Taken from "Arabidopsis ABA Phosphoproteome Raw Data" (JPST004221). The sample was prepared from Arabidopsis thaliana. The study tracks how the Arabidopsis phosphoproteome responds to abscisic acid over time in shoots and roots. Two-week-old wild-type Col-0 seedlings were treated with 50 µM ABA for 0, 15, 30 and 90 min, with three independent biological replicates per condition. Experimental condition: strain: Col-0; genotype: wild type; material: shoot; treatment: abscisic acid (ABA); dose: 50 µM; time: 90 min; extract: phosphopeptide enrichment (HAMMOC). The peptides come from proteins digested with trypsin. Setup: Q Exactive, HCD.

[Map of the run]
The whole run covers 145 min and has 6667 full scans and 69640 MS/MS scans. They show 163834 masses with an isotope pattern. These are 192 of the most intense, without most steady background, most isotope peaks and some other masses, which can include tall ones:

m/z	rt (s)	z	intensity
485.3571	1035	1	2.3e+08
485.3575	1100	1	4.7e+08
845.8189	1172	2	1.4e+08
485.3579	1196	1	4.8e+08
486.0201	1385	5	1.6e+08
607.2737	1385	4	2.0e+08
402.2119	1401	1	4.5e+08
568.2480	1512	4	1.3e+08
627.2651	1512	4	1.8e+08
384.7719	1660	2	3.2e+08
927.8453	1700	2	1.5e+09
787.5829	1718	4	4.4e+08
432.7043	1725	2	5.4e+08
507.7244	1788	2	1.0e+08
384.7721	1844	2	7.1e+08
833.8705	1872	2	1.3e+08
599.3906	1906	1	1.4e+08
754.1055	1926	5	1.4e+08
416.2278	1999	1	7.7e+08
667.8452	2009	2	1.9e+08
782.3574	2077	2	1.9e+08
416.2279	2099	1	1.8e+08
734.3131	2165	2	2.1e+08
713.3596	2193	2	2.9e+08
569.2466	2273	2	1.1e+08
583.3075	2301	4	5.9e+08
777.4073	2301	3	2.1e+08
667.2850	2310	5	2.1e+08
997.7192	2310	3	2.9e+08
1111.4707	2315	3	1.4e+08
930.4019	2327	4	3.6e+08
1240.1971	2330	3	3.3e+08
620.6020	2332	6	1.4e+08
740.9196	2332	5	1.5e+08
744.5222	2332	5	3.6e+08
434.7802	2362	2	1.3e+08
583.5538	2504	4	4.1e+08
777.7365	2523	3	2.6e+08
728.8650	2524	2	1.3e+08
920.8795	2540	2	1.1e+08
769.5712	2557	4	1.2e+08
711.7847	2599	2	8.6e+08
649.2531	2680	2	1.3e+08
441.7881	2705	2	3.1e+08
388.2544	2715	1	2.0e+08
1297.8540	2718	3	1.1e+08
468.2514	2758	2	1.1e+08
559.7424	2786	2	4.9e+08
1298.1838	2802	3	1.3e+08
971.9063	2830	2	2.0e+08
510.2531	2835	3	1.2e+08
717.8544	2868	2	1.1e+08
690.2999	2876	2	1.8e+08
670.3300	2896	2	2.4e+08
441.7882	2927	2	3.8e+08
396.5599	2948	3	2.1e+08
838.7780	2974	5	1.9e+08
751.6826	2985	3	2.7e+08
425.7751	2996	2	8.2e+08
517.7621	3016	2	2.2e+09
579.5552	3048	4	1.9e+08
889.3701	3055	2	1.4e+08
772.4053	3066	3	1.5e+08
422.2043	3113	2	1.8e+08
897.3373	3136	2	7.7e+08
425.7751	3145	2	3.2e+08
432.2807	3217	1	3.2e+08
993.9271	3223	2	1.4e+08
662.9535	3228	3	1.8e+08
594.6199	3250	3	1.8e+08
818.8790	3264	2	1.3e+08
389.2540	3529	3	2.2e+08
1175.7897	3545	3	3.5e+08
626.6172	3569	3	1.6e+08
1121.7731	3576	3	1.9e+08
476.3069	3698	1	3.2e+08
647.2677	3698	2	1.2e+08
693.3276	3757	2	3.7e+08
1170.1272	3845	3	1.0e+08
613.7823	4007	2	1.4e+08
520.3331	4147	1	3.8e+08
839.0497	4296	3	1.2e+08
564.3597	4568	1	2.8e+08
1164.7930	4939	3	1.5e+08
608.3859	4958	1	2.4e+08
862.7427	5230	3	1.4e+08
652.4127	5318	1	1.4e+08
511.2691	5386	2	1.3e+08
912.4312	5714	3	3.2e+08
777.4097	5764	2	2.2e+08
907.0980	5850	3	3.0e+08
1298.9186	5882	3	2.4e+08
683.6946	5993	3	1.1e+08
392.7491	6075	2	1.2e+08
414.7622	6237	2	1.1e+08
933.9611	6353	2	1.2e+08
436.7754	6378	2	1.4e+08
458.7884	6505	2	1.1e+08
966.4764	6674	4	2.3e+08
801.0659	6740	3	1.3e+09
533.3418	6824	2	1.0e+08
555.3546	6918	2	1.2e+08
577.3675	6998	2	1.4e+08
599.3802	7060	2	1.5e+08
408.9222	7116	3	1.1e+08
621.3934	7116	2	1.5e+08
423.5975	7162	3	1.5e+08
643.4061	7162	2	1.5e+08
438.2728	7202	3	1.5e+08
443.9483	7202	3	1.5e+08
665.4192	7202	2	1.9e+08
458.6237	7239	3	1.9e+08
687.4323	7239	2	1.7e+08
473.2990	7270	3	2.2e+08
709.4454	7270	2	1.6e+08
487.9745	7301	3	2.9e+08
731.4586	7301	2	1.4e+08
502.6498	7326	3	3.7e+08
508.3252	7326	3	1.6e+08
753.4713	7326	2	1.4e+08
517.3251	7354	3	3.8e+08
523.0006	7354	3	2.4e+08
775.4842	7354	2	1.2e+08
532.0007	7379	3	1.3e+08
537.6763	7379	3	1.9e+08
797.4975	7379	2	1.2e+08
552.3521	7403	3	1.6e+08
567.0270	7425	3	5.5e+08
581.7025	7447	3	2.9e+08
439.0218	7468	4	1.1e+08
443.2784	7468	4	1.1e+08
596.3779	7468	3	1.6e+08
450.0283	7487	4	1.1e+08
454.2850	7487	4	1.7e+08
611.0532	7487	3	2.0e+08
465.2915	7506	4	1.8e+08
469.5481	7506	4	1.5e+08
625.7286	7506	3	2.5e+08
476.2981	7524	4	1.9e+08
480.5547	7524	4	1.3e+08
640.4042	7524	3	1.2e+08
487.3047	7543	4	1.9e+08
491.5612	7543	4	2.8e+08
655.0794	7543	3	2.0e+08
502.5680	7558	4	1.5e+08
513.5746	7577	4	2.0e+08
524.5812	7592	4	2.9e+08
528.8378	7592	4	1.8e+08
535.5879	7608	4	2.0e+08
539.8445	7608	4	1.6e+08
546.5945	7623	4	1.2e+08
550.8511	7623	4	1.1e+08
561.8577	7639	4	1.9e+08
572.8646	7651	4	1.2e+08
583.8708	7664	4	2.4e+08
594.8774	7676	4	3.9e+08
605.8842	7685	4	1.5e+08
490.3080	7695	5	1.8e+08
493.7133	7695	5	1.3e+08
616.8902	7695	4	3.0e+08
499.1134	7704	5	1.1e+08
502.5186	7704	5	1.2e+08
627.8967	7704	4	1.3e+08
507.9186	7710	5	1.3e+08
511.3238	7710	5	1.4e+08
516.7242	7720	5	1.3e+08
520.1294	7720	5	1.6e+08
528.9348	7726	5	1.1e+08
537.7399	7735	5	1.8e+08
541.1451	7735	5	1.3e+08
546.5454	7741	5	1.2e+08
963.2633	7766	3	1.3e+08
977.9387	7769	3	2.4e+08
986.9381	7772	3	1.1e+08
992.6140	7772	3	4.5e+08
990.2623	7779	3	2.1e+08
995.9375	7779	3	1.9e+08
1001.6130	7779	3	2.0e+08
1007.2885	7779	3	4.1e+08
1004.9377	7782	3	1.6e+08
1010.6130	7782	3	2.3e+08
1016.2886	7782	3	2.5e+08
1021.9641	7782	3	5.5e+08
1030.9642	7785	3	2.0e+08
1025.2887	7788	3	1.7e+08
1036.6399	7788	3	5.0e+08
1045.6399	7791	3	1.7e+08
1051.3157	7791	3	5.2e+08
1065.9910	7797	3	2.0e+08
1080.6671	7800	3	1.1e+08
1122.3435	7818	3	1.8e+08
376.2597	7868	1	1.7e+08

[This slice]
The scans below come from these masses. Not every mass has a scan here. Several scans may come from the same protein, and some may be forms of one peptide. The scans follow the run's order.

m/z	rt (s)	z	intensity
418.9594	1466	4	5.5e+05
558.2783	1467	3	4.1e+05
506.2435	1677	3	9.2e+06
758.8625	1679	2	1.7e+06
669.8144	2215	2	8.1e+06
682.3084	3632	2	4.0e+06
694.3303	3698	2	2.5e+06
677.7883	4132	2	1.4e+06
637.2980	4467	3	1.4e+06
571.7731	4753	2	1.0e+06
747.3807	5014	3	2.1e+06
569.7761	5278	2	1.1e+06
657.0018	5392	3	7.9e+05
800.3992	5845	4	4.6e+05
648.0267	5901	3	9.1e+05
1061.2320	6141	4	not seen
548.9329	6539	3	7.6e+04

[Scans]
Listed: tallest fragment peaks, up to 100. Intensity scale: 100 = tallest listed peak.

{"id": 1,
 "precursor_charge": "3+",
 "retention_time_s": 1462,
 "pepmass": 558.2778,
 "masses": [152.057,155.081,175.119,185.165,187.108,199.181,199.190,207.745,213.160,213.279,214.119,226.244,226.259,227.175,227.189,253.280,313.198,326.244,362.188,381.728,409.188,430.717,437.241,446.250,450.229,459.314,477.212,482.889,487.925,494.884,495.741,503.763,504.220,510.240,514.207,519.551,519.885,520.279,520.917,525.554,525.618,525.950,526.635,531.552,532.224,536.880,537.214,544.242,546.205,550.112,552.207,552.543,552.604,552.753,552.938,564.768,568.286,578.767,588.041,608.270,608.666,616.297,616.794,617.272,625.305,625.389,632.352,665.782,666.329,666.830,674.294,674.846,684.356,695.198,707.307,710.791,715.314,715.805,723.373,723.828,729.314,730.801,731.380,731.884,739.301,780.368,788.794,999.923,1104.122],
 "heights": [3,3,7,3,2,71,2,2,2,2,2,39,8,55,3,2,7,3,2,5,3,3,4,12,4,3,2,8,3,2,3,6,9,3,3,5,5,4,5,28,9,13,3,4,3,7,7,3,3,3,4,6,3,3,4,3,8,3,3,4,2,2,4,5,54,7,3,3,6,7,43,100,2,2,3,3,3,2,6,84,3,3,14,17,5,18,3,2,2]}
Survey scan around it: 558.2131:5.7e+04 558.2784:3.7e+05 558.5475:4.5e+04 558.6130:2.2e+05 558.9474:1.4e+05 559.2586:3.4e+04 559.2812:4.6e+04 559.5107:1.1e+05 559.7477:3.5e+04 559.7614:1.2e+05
Proposed peptide: LLVNEDEHPS(+79.97)KRR
Estimated probability: 99%
Alternatives: none
Fragment assignments: 175.119 y1 | 185.165 internal-LV-CO | 199.181 a2 | 213.160 internal-LV | 214.119 internal-VN | 227.175 b2 | 313.198 y5-H3PO4++ | 326.244 b3 | 362.188 y5++ | 381.728 y6-H3PO4++ | 430.717 y6++ | 446.250 y7-H3PO4++ | 459.314 y3 | 482.889 y11+++ | 503.763 y8-H3PO4++ | 525.618 precursor-H3PO4+++ | 525.950 precursor-H3PO4+++ 13C | 544.242 y8-NH3++ | 552.604 precursor-NH3+++ | 552.753 y8++ | 552.938 precursor-NH3+++ 13C | 568.286 y9-H3PO4++ | 608.270 y9-H2O++ | 617.272 y9++ | 625.305 y10-H3PO4++ | 625.389 y5-H3PO4 | 665.782 y10-NH3++ | 674.294 y10++ | 674.846 y11-H3PO4++ | 684.356 b6 | 715.314 y11-NH3++ | 723.373 y5 | 723.828 y11++ | 731.380 y12-H3PO4++ | 731.884 y12-H3PO4++ 13C | 780.368 y12++

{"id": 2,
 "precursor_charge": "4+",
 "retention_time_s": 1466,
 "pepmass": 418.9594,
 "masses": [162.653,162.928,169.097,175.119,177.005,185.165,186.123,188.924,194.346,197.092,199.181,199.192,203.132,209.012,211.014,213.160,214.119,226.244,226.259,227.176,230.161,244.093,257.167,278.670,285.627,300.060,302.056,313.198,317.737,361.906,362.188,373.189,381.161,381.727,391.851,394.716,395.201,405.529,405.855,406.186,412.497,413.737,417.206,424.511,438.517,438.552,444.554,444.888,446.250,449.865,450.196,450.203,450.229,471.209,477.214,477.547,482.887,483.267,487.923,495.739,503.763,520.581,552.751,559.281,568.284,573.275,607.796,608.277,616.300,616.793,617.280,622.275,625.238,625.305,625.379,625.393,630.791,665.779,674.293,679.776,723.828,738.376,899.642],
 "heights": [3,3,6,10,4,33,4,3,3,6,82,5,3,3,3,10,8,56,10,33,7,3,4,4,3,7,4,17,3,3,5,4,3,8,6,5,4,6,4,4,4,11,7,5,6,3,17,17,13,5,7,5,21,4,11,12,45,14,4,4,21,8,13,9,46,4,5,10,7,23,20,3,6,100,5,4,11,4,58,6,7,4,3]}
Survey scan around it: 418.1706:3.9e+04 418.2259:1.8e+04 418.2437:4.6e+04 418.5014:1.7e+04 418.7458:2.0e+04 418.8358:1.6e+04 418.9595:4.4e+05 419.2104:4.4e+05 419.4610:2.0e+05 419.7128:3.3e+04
The same neutral mass as scan 1, at another charge and at about the same time. Shared peaks include that scan's b2, y1, y5++, y8++, y10++, y11++ and y11+++.
Proposed peptide: LLVNEDEHPS(+79.97)KRR
Estimated probability: 99%
Alternatives: none
Fragment assignments: 175.119 y1 | 185.165 internal-LV-CO | 186.123 internal-VN-CO | 199.181 a2 | 213.160 internal-LV | 214.119 internal-VN | 227.176 b2 | 230.161 y3++ | 244.093 internal-NE | 313.198 y5-H3PO4++ | 362.188 y5++ | 381.727 y6-H3PO4++ | 446.250 y7-H3PO4++ | 449.865 y10+++ | 450.196 y10+++ 13C | 450.203 y10+++ 13C | 482.887 y11+++ | 503.763 y8-H3PO4++ | 520.581 y12+++ | 552.751 y8++ | 568.284 y9-H3PO4++ | 625.305 y10-H3PO4++ | 625.393 y5-H3PO4 | 665.779 y10-NH3++ | 674.293 y10++ | 723.828 y11++

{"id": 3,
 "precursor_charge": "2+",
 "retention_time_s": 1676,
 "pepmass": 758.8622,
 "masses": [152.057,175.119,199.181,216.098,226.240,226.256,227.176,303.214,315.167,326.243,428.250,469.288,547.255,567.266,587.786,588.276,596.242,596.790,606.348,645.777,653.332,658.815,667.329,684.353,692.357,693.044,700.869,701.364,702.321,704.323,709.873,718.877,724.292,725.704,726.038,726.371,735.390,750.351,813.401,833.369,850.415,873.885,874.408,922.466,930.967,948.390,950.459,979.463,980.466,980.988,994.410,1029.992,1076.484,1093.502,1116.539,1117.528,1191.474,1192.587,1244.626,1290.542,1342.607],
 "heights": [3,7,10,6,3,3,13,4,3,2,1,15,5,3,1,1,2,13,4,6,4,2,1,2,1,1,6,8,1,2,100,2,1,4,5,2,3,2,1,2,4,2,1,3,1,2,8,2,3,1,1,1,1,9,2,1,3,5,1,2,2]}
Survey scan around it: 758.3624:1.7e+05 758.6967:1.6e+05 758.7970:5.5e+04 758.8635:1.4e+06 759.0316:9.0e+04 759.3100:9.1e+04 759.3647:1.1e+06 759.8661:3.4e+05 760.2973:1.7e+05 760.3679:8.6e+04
Against scan 2, this peptide measures about 156.10 Da lighter. The peaks in common include scan 2's b2 and y1. Moved by the same mass, divided by the ion's charge: scan 2's y10++ to 596.242 (y9++ here), y11++ to 645.777 (y10++ here).
Proposed peptide: LLVNEDEHPS(+79.97)KR
Estimated probability: 99%
Alternatives: none
Fragment assignments: 175.119 y1 | 199.181 a2 | 227.176 b2 | 303.214 y2 | 326.243 b3 | 469.288 y4-H3PO4 | 547.255 y9-H3PO4++ | 567.266 y4 | 596.242 y9++ | 596.790 y10-H3PO4++ | 606.348 y5-H3PO4 | 645.777 y10++ | 653.332 y11-H3PO4++ | 667.329 b6-NH3 | 684.353 b6 | 702.321 y11++ | 704.323 y5 | 709.873 precursor-H3PO4++ | 735.390 y6-H3PO4 | 750.351 precursor-NH3++ | 813.401 b7 | 833.369 y6 | 850.415 y7-H3PO4 | 922.466 a8 | 948.390 y7 | 950.459 b8 | 979.463 y8-H3PO4 | 980.466 y8-H3PO4 13C | 1093.502 y9-H3PO4 | 1116.539 b10-H3PO4 | 1191.474 y9 | 1244.626 b11-H3PO4 | 1290.542 y10 | 1342.607 b11

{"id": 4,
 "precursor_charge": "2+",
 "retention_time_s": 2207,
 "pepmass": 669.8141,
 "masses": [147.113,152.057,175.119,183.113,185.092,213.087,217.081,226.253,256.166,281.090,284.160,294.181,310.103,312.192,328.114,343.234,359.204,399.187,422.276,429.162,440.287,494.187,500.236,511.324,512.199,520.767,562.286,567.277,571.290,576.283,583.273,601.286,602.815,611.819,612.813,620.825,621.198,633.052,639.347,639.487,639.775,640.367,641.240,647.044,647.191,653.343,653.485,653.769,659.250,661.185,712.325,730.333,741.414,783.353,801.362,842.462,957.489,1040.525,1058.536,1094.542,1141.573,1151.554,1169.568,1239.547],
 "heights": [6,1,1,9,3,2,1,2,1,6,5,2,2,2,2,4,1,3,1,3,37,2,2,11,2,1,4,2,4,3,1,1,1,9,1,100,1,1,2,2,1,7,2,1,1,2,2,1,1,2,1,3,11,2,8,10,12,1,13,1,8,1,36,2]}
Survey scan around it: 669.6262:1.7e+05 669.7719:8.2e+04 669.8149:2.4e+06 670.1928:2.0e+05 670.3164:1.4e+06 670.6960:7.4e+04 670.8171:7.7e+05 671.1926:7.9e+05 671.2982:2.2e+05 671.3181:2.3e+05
Proposed peptide: VT(+79.97)TDTTEAPPVK
Estimated probability: 99%
Alternatives: none
Fragment assignments: 147.113 y1 | 183.113 b2-H3PO4 | 217.081 internal-TD | 281.090 b2 | 284.160 b3-H3PO4 | 294.181 internal-PPV | 343.234 y3 | 399.187 b4-H3PO4 | 422.276 y4-H2O | 440.287 y4 | 500.236 b5-H3PO4 | 511.324 y5 | 520.767 y10-H2O++ | 571.290 y11-H3PO4++ | 601.286 b6-H3PO4 | 620.825 precursor-H3PO4++ | 640.367 y6 | 741.414 y7 | 801.362 b8-H3PO4 | 842.462 y8 | 957.489 y9 | 1040.525 y10-H2O | 1058.536 y10 | 1094.542 b11-H3PO4 | 1141.573 y11-H3PO4 | 1239.547 y11

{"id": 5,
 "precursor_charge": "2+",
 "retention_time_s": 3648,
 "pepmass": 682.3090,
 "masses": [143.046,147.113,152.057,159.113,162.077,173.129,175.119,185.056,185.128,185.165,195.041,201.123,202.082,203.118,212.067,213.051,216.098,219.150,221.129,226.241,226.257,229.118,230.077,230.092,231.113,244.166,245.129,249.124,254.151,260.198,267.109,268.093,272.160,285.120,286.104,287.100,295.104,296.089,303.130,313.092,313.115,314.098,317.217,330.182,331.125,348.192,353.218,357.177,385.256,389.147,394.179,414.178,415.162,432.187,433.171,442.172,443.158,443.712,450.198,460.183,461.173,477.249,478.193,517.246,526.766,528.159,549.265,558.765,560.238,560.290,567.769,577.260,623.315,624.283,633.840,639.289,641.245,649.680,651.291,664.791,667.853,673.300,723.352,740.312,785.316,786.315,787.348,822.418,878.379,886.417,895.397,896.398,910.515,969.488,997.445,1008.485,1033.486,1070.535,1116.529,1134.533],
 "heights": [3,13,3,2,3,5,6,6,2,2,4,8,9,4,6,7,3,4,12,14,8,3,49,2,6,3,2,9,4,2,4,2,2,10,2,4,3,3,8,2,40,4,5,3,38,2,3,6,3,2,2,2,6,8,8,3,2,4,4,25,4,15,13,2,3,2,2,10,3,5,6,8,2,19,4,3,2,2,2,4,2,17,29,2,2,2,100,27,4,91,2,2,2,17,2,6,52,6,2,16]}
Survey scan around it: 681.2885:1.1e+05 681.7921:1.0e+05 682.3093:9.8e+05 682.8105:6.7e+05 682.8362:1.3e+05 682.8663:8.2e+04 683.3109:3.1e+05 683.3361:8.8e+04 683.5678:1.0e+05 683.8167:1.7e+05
Proposed peptide: DNTFVYM(+15.99)C(+57.02)GLK
Estimated probability: 99%
Alternatives: none
Fragment assignments: 147.113 y1 | 202.082 a2 | 212.067 b2-H2O | 213.051 b2-NH3 | 216.098 internal-NT | 221.129 internal-TF-CO | 230.077 b2 | 231.113 internal-TF-H2O | 249.124 internal-TF | 260.198 y2 | 303.130 a3 | 313.115 b3-H2O | 314.098 b3-NH3 | 317.217 y3 | 330.182 internal-TFV-H2O | 331.125 b3 | 348.192 internal-TFV | 394.179 y6++ | 443.712 y7++ | 450.198 a4 | 460.183 b4-H2O | 477.249 y4 | 478.193 b4 | 517.246 y8++ | 528.159 internal-YM(+15.99)C(+57.02)G | 549.265 a5 | 558.765 y9-H2O++ | 560.238 b5-NH3 | 560.290 y5-CH4SO | 567.769 y9++ | 577.260 b5 | 624.283 y5 | 673.300 precursor-H2O++ | 723.352 y6-CH4SO | 787.348 y6 | 822.418 y7-CH4SO | 886.417 y7 | 969.488 y8-CH4SO | 1033.486 y8 | 1070.535 y9-CH4SO | 1116.529 y9-H2O | 1134.533 y9

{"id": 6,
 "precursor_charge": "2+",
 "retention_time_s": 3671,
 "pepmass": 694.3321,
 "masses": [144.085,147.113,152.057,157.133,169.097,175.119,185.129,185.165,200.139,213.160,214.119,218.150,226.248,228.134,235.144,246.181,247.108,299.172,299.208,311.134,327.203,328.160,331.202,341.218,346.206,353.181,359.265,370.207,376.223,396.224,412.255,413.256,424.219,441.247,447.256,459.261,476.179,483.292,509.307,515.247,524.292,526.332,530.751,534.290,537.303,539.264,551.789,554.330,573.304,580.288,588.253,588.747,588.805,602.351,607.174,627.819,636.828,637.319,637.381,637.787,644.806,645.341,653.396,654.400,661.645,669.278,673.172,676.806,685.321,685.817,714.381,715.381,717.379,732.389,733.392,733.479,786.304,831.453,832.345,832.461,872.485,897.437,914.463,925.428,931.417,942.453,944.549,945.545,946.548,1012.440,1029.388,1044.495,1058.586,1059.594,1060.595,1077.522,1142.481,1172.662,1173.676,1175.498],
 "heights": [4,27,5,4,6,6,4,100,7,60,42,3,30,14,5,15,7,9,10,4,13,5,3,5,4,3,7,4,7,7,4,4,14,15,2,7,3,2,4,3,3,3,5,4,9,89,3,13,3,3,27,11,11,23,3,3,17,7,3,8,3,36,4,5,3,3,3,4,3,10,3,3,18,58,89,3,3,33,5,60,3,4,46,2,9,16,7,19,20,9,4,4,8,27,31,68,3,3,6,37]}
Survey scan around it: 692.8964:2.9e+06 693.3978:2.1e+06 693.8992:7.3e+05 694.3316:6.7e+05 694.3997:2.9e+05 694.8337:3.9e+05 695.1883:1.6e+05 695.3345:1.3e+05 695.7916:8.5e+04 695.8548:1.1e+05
Proposed peptide: LVYT(+79.97)NDGGEIVK
Estimated probability: 99%
Alternatives: none
Fragment assignments: 147.113 y1 | 185.165 a2 | 213.160 b2 | 246.181 y2 | 359.265 y3 | 376.223 b3 | 459.261 b4-H3PO4 | 539.264 y10-H3PO4++ | 573.304 b5-H3PO4 | 588.253 y10++ | 602.351 y6 | 637.787 y11++ | 645.341 precursor-H3PO4++ | 685.321 precursor-H2O++ | 685.817 precursor-NH3++ | 717.379 y7 | 786.304 b6 | 914.463 y9-H3PO4 | 931.417 b9-H3PO4 | 1012.440 y9 | 1029.388 b9 | 1044.495 b10-H3PO4 | 1077.522 y10-H3PO4 | 1142.481 b10 | 1175.498 y10
Another precursor seems to contribute: AAALNIVPTSTGAAK (2+, m/z 692.90): 214.119 b3 | 218.150 y2 | 327.203 b4 | 346.206 y4 | 441.247 b5 | 447.256 y5 | 534.290 y6 | 554.330 b6 | 653.396 b7 | 732.389 y8 | 831.453 y9 | 1058.586 y11

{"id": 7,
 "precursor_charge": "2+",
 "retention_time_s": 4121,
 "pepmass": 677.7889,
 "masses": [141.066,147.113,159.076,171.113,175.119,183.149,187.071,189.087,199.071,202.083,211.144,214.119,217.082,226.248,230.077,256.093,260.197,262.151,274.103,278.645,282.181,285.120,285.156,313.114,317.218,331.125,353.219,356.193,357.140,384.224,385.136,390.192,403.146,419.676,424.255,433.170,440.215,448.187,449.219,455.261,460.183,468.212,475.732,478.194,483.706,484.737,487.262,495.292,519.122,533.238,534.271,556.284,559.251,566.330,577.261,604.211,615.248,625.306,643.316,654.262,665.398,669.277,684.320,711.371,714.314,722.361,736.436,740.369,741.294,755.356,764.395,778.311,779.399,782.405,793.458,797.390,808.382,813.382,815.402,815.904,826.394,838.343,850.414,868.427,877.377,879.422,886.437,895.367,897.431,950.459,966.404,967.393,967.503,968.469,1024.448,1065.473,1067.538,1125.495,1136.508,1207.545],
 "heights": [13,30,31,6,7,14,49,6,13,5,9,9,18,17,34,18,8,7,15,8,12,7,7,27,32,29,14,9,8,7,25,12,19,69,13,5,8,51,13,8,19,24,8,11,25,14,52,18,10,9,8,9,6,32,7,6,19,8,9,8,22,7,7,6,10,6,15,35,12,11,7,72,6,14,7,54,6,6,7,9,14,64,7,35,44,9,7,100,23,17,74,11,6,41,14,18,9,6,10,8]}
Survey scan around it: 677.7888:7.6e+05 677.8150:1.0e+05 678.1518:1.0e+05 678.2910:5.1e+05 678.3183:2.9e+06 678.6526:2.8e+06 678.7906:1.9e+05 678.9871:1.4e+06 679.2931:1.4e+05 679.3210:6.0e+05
Compared with scan 5, the neutral mass is about 9.04 Da lighter. Recurring here: scan 5's b2, b3, b4, b5, y1, y2 and y3. Moved by the same mass: scan 5's y4 to 468.212, y5 to 615.248, y6 to 778.311, y7 to 877.377, y8 to 1024.448.
Proposed peptide: DNTFVYM(+15.99)C(+47.98)GLK
Estimated probability: 90%
Alternatives: none
Fragment assignments: 147.113 y1 | 202.083 a2 | 230.077 b2 | 260.197 y2 | 313.114 b3-H2O | 317.218 y3 | 331.125 b3 | 460.183 b4-H2O | 468.212 y4 | 478.194 b4 | 519.122 internal-YM(+15.99)C(+47.98)G | 559.251 b5-H2O | 577.261 b5 | 615.248 y5 | 669.277 precursor-NH3++ | 714.314 y6-CH4SO | 778.311 y6 | 813.382 y7-CH4SO | 877.377 y7 | 1024.448 y8 | 1125.495 y9

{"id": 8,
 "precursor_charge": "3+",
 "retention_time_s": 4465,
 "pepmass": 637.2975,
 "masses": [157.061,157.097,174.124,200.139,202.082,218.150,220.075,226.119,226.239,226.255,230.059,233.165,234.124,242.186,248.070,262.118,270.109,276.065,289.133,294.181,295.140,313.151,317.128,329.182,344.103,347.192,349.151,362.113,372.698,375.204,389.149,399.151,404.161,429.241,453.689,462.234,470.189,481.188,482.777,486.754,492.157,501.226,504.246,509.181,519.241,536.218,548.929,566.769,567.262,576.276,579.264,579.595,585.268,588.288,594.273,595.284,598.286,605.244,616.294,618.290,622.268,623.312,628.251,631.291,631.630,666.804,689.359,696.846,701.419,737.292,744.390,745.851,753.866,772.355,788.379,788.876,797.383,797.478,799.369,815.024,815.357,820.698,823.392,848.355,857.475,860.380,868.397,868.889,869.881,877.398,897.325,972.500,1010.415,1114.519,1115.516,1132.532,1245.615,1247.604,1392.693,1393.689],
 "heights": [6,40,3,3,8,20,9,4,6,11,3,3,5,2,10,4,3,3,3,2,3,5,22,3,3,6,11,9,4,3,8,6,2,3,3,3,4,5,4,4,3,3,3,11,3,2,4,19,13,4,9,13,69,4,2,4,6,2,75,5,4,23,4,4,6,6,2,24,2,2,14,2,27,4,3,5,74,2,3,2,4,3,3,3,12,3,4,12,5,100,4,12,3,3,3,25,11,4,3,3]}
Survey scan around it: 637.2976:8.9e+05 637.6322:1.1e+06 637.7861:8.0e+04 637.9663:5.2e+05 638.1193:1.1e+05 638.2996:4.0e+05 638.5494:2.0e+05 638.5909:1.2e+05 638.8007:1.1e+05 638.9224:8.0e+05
Proposed peptide: GVC(+57.02)SNFLC(+57.02)DLKPGDEAK
Estimated probability: 99%
Alternatives: none
Fragment assignments: 157.097 b2 | 200.139 y2-H2O | 202.082 internal-SN | 218.150 y2 | 220.075 internal-C(+57.02)S-CO | 230.059 internal-C(+57.02)S-H2O | 234.124 internal-NF-CO | 242.186 internal-LK | 248.070 internal-C(+57.02)S | 262.118 internal-NF | 270.109 internal-PGD | 276.065 internal-C(+57.02)D | 289.133 a3 | 317.128 b3 | 329.182 y3-H2O | 344.103 internal-C(+57.02)SN-H2O | 347.192 y3 | 349.151 internal-SNF | 362.113 internal-C(+57.02)SN | 372.698 y7++ | 375.204 internal-NFL | 389.149 internal-LC(+57.02)D | 399.151 internal-PGDE | 404.161 b4 | 429.241 y8++ | 462.234 internal-SNFL | 470.189 internal-PGDEA | 486.754 y9++ | 501.226 y5-H2O | 509.181 internal-C(+57.02)SNF | 519.241 y5 | 536.218 internal-FLC(+57.02)D | 566.769 y10++ | 585.268 y15+++ | 598.286 y6-H2O | 616.294 y6 | 618.290 y16+++ | 623.312 y11++ | 631.291 precursor-H2O+++ | 631.630 precursor-H2O+++ 13C | 696.846 y12++ | 744.390 y7 | 753.866 y13++ | 788.379 y14-H2O++ | 788.876 y14-NH3++ | 797.383 y14++ | 857.475 y8 | 868.397 y15-H2O++ | 868.889 y15-NH3++ | 877.398 y15++ | 972.500 y9 | 1114.519 y10-H2O | 1115.516 y10-H2O 13C | 1132.532 y10 | 1245.615 y11 | 1392.693 y12 | 1393.689 y12 13C

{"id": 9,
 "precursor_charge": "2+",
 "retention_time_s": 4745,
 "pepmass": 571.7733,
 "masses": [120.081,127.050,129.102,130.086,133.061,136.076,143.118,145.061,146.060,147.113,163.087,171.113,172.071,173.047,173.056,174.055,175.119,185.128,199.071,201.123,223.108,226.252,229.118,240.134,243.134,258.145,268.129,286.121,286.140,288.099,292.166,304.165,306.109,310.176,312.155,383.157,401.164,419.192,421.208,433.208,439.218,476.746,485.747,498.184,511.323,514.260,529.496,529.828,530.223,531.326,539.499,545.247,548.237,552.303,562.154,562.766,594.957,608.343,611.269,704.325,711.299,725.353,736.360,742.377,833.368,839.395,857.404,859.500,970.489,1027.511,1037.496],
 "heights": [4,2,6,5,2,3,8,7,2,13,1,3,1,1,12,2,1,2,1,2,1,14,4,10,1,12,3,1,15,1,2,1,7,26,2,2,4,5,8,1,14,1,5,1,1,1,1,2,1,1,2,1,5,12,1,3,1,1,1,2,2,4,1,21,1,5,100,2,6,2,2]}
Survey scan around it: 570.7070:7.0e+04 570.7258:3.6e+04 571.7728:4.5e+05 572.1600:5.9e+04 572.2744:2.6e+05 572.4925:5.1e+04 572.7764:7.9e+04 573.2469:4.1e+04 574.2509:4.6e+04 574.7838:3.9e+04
Proposed peptide: DGIDW(+3.99)LEYK
Estimated probability: 90%
Alternatives: none
Fragment assignments: 129.102 y1-H2O | 130.086 y1-NH3 | 136.076 imm Y | 143.118 internal-GI-CO | 145.061 a2 | 147.113 y1 | 171.113 internal-GI | 173.056 b2 | 201.123 internal-ID-CO | 229.118 internal-ID | 243.134 internal-LE | 258.145 a3 | 268.129 b3-H2O | 286.140 b3 | 292.166 y2-H2O | 304.165 internal-W(+3.99)L | 306.109 internal-DW(+3.99) | 310.176 y2 | 383.157 b4-H2O | 401.164 b4 | 419.192 internal-IDW(+3.99) | 421.208 y3-H2O | 433.208 internal-W(+3.99)LE | 439.218 y3 | 476.746 y7-H2O++ | 485.747 y7++ | 514.260 y8++ | 548.237 internal-DW(+3.99)LE | 552.303 y4 | 562.766 precursor-H2O++ | 704.325 b6 | 725.353 y5-NH3 | 742.377 y5 | 833.368 b7 | 839.395 y6-H2O | 857.404 y6 | 970.489 y7 | 1027.511 y8

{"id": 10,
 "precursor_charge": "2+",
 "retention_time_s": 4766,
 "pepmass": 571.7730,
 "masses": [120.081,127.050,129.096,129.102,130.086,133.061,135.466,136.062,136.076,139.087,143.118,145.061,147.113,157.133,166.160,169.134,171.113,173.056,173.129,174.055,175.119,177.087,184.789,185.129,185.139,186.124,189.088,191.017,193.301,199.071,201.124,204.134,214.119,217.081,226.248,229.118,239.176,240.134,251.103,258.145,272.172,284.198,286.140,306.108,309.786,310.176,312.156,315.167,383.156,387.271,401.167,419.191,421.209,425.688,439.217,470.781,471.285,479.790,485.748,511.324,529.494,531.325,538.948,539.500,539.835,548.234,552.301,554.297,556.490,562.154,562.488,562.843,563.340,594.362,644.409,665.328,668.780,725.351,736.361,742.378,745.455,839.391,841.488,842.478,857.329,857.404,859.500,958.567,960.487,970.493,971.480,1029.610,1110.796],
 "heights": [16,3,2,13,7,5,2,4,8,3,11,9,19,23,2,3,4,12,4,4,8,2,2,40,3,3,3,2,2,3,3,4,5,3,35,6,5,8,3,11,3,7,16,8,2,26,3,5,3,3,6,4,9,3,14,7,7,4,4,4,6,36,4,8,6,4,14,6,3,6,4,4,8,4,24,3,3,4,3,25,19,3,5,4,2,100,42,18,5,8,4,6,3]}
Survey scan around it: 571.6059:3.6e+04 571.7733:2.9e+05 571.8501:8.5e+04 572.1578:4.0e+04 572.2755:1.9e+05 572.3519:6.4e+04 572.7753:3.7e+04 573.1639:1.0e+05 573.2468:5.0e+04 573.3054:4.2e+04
Same precursor as scan 9 and at about the same time. The peaks in common include scan 9's y1, y2, y3, y4, y5, y6, y7 and y7++.
Proposed peptide: DGIDW(+3.99)LEYK
Estimated probability: 90%
Alternatives: none
Fragment assignments: 129.102 y1-H2O | 130.086 y1-NH3 | 136.076 imm Y | 145.061 a2 | 147.113 y1 | 173.056 b2 | 258.145 a3 | 286.140 b3 | 310.176 y2 | 383.156 b4-H2O | 401.167 b4 | 419.191 internal-IDW(+3.99) | 421.209 y3-H2O | 439.217 y3 | 485.748 y7++ | 548.234 internal-DW(+3.99)LE | 552.301 y4 | 725.351 y5-NH3 | 742.378 y5 | 839.391 y6-H2O | 857.404 y6 | 970.493 y7

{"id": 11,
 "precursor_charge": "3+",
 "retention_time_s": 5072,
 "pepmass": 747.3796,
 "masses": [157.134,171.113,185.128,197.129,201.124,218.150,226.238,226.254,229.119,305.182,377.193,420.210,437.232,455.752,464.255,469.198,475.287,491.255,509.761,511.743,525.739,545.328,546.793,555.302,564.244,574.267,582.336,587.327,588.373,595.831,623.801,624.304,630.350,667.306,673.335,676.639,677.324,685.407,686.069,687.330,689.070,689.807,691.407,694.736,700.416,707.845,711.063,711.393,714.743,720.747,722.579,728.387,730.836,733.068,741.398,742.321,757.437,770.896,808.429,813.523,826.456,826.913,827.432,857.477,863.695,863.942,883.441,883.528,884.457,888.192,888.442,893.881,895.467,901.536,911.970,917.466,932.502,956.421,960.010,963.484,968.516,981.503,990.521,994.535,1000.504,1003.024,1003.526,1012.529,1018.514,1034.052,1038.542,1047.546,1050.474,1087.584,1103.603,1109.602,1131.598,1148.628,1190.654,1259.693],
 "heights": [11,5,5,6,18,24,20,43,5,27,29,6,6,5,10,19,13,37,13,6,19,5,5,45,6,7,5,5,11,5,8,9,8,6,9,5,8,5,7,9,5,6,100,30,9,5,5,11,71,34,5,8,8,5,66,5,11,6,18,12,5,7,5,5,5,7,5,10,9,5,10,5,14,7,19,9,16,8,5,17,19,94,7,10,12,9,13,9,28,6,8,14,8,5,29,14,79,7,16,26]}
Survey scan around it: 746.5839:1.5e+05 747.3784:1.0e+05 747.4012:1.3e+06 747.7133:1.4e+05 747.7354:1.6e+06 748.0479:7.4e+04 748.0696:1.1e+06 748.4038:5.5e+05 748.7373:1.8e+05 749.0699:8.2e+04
Proposed peptide: DRRNS(+79.97)LDIPVVSPEPNVPR
Estimated probability: 90%
Alternatives: none
Fragment assignments: 420.210 b7-H3PO4++ | 469.198 b7++ | 525.739 b8++ | 574.267 b9++ | 582.336 y5 | 595.831 y11++ | 623.801 b10++ | 624.304 b10++ 13C | 673.335 b11++ | 707.845 b12-H2O++ | 808.429 y7 | 895.467 y8 | 994.535 y9 | 1050.474 b8 | 1148.628 b10-H3PO4 | 1190.654 y11

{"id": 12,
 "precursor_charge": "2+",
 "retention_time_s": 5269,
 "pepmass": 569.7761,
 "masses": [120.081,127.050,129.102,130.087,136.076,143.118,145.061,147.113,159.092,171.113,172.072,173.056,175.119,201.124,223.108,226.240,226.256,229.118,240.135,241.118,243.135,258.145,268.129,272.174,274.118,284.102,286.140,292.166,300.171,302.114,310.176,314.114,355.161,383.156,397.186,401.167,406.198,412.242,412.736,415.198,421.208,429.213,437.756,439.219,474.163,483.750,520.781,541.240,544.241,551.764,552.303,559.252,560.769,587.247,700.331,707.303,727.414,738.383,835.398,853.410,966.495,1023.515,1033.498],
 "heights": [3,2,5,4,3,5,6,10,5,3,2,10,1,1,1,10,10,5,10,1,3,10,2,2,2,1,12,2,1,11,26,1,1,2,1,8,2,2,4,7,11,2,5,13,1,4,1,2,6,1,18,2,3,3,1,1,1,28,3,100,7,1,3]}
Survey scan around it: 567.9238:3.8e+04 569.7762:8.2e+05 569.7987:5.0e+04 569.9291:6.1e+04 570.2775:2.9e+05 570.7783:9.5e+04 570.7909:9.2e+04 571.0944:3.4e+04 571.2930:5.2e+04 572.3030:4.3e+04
Relative to scan 10, this peptide measures about 3.99 Da lighter. Shared peaks include that scan's b2, b3, b4, y1, y2, y3 and y4. Shifted by that mass, divided by the ion's charge: that scan's y5 to 738.383, y6 to 853.410, y7 to 966.495, y7++ to 483.750.
Proposed peptide: DGIDWLEYK
Estimated probability: 99%
Alternatives: none
Fragment assignments: 129.102 y1-H2O | 130.087 y1-NH3 | 136.076 imm Y | 143.118 internal-GI-CO | 145.061 a2 | 147.113 y1 | 159.092 imm W | 171.113 internal-GI | 173.056 b2 | 201.124 internal-ID-CO | 229.118 internal-ID | 243.135 internal-LE | 258.145 a3 | 268.129 b3-H2O | 272.174 internal-WL-CO | 274.118 internal-DW-CO | 286.140 b3 | 292.166 y2-H2O | 300.171 internal-WL | 302.114 internal-DW | 310.176 y2 | 383.156 b4-H2O | 401.167 b4 | 406.198 internal-LEY | 415.198 internal-IDW | 421.208 y3-H2O | 429.213 internal-WLE | 439.219 y3 | 483.750 y7++ | 544.241 internal-DWLE | 552.303 y4 | 559.252 a5 | 560.769 precursor-H2O++ | 587.247 b5 | 700.331 b6 | 738.383 y5 | 835.398 y6-H2O | 853.410 y6 | 966.495 y7 | 1023.515 y8

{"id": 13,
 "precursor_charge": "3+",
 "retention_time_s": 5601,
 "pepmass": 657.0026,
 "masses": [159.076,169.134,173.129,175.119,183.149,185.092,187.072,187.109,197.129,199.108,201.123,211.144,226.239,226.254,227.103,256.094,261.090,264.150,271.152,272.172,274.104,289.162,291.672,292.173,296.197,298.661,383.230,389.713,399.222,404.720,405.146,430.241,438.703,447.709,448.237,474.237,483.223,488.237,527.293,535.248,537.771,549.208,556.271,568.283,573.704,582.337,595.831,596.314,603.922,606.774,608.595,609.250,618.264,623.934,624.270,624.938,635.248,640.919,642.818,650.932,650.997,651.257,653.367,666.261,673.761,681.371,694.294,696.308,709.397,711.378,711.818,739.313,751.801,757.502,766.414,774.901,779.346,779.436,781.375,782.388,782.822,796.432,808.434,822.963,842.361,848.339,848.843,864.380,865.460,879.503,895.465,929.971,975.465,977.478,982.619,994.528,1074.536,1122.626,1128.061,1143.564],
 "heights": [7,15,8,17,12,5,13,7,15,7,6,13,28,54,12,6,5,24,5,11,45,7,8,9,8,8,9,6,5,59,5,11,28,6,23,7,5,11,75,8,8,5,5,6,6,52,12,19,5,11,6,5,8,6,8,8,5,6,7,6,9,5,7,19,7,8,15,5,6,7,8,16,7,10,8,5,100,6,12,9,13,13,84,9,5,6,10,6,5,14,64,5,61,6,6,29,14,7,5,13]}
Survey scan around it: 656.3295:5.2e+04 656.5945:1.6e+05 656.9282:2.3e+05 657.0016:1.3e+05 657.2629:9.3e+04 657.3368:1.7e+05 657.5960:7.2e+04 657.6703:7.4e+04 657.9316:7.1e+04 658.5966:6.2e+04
Against scan 11, this peptide measures about 271.13 Da lighter. Recurring here: that scan's y5, y7, y8, y9 and y11++. Moved by the same mass, divided by the ion's charge: that scan's b8 to 779.346 (b6 here), b9++ to 438.703 (b7++ here), b10++ to 488.237 (b8++ here), b11++ to 537.771 (b9++ here).
Proposed peptide: RNS(+79.97)LDIPVVSPEPNVPR
Estimated probability: 99%
Alternatives: none
Fragment assignments: 169.134 internal-PV-CO | 175.119 y1 | 183.149 internal-IP-CO | 185.092 internal-SP | 187.109 internal-VS | 197.129 internal-PV | 199.108 internal-PE-CO | 211.144 internal-IP | 227.103 internal-PE | 271.152 b2 | 272.172 y2 | 291.672 y5++ | 296.197 internal-PVV | 383.230 internal-PVVS | 389.713 b7-H3PO4++ | 404.720 y7++ | 438.703 b7++ | 448.237 y8++ | 488.237 b8++ | 537.771 b9++ | 568.283 b5-H3PO4 | 582.337 y5 | 595.831 y11++ | 650.997 precursor-H2O+++ | 666.261 b5 | 681.371 b6-H3PO4 | 711.378 y6 | 779.346 b6 | 808.434 y7 | 895.465 y8 | 975.465 b8 | 994.528 y9 | 1074.536 b9 | 1143.564 b10-H2O

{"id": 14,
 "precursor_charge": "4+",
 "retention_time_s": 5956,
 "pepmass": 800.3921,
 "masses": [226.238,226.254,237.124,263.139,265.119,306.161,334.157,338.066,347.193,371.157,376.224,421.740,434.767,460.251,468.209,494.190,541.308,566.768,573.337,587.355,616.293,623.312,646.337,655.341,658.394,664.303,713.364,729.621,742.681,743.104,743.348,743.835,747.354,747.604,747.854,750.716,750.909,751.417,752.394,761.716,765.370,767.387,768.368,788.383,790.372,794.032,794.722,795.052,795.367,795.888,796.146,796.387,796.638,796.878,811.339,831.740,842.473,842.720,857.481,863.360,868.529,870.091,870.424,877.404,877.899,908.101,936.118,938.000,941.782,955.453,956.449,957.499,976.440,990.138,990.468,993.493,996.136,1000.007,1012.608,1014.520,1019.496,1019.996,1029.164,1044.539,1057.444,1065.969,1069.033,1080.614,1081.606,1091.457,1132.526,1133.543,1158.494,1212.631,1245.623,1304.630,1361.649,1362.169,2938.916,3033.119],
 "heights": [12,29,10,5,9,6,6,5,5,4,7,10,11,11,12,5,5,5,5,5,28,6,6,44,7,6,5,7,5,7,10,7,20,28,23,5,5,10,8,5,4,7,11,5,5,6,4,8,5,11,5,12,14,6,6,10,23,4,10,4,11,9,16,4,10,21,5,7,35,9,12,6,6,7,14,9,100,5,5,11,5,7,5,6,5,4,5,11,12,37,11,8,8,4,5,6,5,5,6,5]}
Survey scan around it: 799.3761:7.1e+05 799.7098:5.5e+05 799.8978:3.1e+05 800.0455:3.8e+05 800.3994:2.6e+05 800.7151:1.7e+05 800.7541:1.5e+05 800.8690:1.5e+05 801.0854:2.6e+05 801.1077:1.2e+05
Compared with scan 8, the neutral mass is about 1288.67 Da heavier. Shared peaks include that scan's y3, y6, y8, y10, y10++, y11, y11++ and y15++.
Proposed peptide: LVYTNDGGEIVKGVC(+57.02)SNFLC(+57.02)DLKPGDEAK
Estimated probability: 99%
Alternatives: none
Fragment assignments: 347.193 y3 | 376.224 b3 | 494.190 internal-YTND | 566.768 y10++ | 616.293 y6 | 623.312 y11++ | 747.354 y27++++ | 747.604 y27++++ 13C | 747.854 y27++++ 13C2 | 750.716 y20+++ | 788.383 y14-H2O++ | 795.888 precursor-H2O++++ | 796.146 precursor-NH3++++ | 831.740 y23+++ | 857.481 y8 | 870.091 y24+++ | 870.424 y24+++ 13C | 877.404 y15++ | 908.101 y25+++ | 941.782 y26+++ | 955.453 y17++ | 996.136 y27+++ | 1019.496 y18++ | 1019.996 y18++ 13C | 1029.164 y28+++ | 1069.033 y19++ | 1132.526 y10 | 1245.623 y11 | 1304.630 y24++ | 1361.649 y25++

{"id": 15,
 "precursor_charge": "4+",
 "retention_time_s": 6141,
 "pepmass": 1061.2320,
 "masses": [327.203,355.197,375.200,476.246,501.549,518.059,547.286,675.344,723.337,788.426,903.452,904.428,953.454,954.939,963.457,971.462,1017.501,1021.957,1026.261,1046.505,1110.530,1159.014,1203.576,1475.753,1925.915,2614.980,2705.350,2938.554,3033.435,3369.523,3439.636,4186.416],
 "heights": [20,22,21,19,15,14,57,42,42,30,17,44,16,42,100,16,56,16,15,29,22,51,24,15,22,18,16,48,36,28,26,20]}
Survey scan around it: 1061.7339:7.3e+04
Proposed peptide: TAS(+79.97)IPGENVVHM(+15.99)SEEQVVNAQPPVGENEWNDIQATEAR
Estimated probability: 35%
Alternatives: TASIPGENVVHM(+15.99)S(+79.97)EEQVVNAQPPVGENEWNDIQATEAR (prob. 35%); T(+79.97)ASIPGENVVHM(+15.99)SEEQVVNAQPPVGENEWNDIQATEAR (prob. 20%)
Fragment assignments, assuming the first: 327.203 internal-QVV | 355.197 b4-H3PO4 | 375.200 y3 | 476.246 y4 | 547.286 y5 | 675.344 y6 | 788.426 y7 | 903.452 y8 | 953.454 b18-H3PO4++ | 954.939 y17-NH3++ | 963.457 y17++ | 1017.501 y9 | 1159.014 b21++ | 1203.576 y10 | 1925.915 y17

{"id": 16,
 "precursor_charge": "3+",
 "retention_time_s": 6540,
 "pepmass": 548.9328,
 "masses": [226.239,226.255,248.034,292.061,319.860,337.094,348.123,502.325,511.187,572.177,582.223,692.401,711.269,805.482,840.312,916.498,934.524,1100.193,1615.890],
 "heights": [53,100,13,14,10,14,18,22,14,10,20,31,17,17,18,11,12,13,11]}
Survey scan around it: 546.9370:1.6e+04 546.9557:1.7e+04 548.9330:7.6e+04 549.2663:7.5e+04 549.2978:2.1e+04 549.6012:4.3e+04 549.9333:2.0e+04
Proposed peptide: M(+15.99)AEYAEELW(+3.99)ELLK
Estimated probability: 90%
Alternatives: none
Fragment assignments: 348.123 b3 | 502.325 y4 | 511.187 b4 | 582.223 b5 | 692.401 y5 | 711.269 b6 | 805.482 y6 | 840.312 b7 | 934.524 y7

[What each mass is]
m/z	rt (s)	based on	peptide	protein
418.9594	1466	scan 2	LLVNEDEHPS(+79.97)KRR	Pyridoxal phosphate (PLP)-dependent transferases superfamily protein (A0A5S9YHY8)
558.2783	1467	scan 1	LLVNEDEHPS(+79.97)KRR	Pyridoxal phosphate (PLP)-dependent transferases superfamily protein (A0A5S9YHY8)
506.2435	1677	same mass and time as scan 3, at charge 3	LLVNEDEHPS(+79.97)KR	Pyridoxal phosphate (PLP)-dependent transferases superfamily protein (A0A5S9YHY8)
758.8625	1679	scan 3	LLVNEDEHPS(+79.97)KR	Pyridoxal phosphate (PLP)-dependent transferases superfamily protein (A0A5S9YHY8)
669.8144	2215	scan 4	VT(+79.97)TDTTEAPPVK	LFNR1
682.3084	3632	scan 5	DNTFVYM(+15.99)C(+57.02)GLK	LFNR1 (or a close relative)
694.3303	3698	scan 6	LVYT(+79.97)NDGGEIVK	LFNR1
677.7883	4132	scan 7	DNTFVYM(+15.99)C(+47.98)GLK	LFNR1 (or a close relative)
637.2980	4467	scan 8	GVC(+57.02)SNFLC(+57.02)DLKPGDEAK	LFNR1
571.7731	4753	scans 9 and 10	DGIDW(+3.99)LEYK	LFNR1
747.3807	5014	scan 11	DRRNS(+79.97)LDIPVVSPEPNVPR	Uncharacterized protein At2g30880 (O80853)
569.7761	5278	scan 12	DGIDWLEYK	LFNR1
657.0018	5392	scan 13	RNS(+79.97)LDIPVVSPEPNVPR	Uncharacterized protein At2g30880 (O80853)
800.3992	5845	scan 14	LVYTNDGGEIVKGVC(+57.02)SNFLC(+57.02)DLKPGDEAK	LFNR1
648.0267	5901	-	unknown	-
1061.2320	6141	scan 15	TAS(+79.97)IPGENVVHM(+15.99)SEEQVVNAQPPVGENEWNDIQATEAR (site uncertain)	Uncharacterized protein At2g30880 (O80853)
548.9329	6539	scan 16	M(+15.99)AEYAEELW(+3.99)ELLK	LFNR1

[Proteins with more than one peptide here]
- Scans 1, 2 and 3: 2 peptides of Pyridoxal phosphate (PLP)-dependent transferases superfamily protein (At5g66950, A0A5S9YHY8). These scans cover residues 641-653 of its 870 residues.
- Scans 4, 5, 6, 7, 8, 9, 10, 12, 14 and 16: 7 peptides of Ferredoxin--NADP reductase, leaf isozyme 1, chloroplastic (LFNR1, Q9FKW6). These scans cover residues 50-61, 164-192, 297-309, 311-321 and 338-346 of its 360 residues. 1 of the peptides could also come from a close relative.
- Scans 11, 13 and 15: 3 peptides of Uncharacterized protein At2g30880 (At2g30880, O80853). These scans cover residues 453-490 and 504-522 of its 534 residues.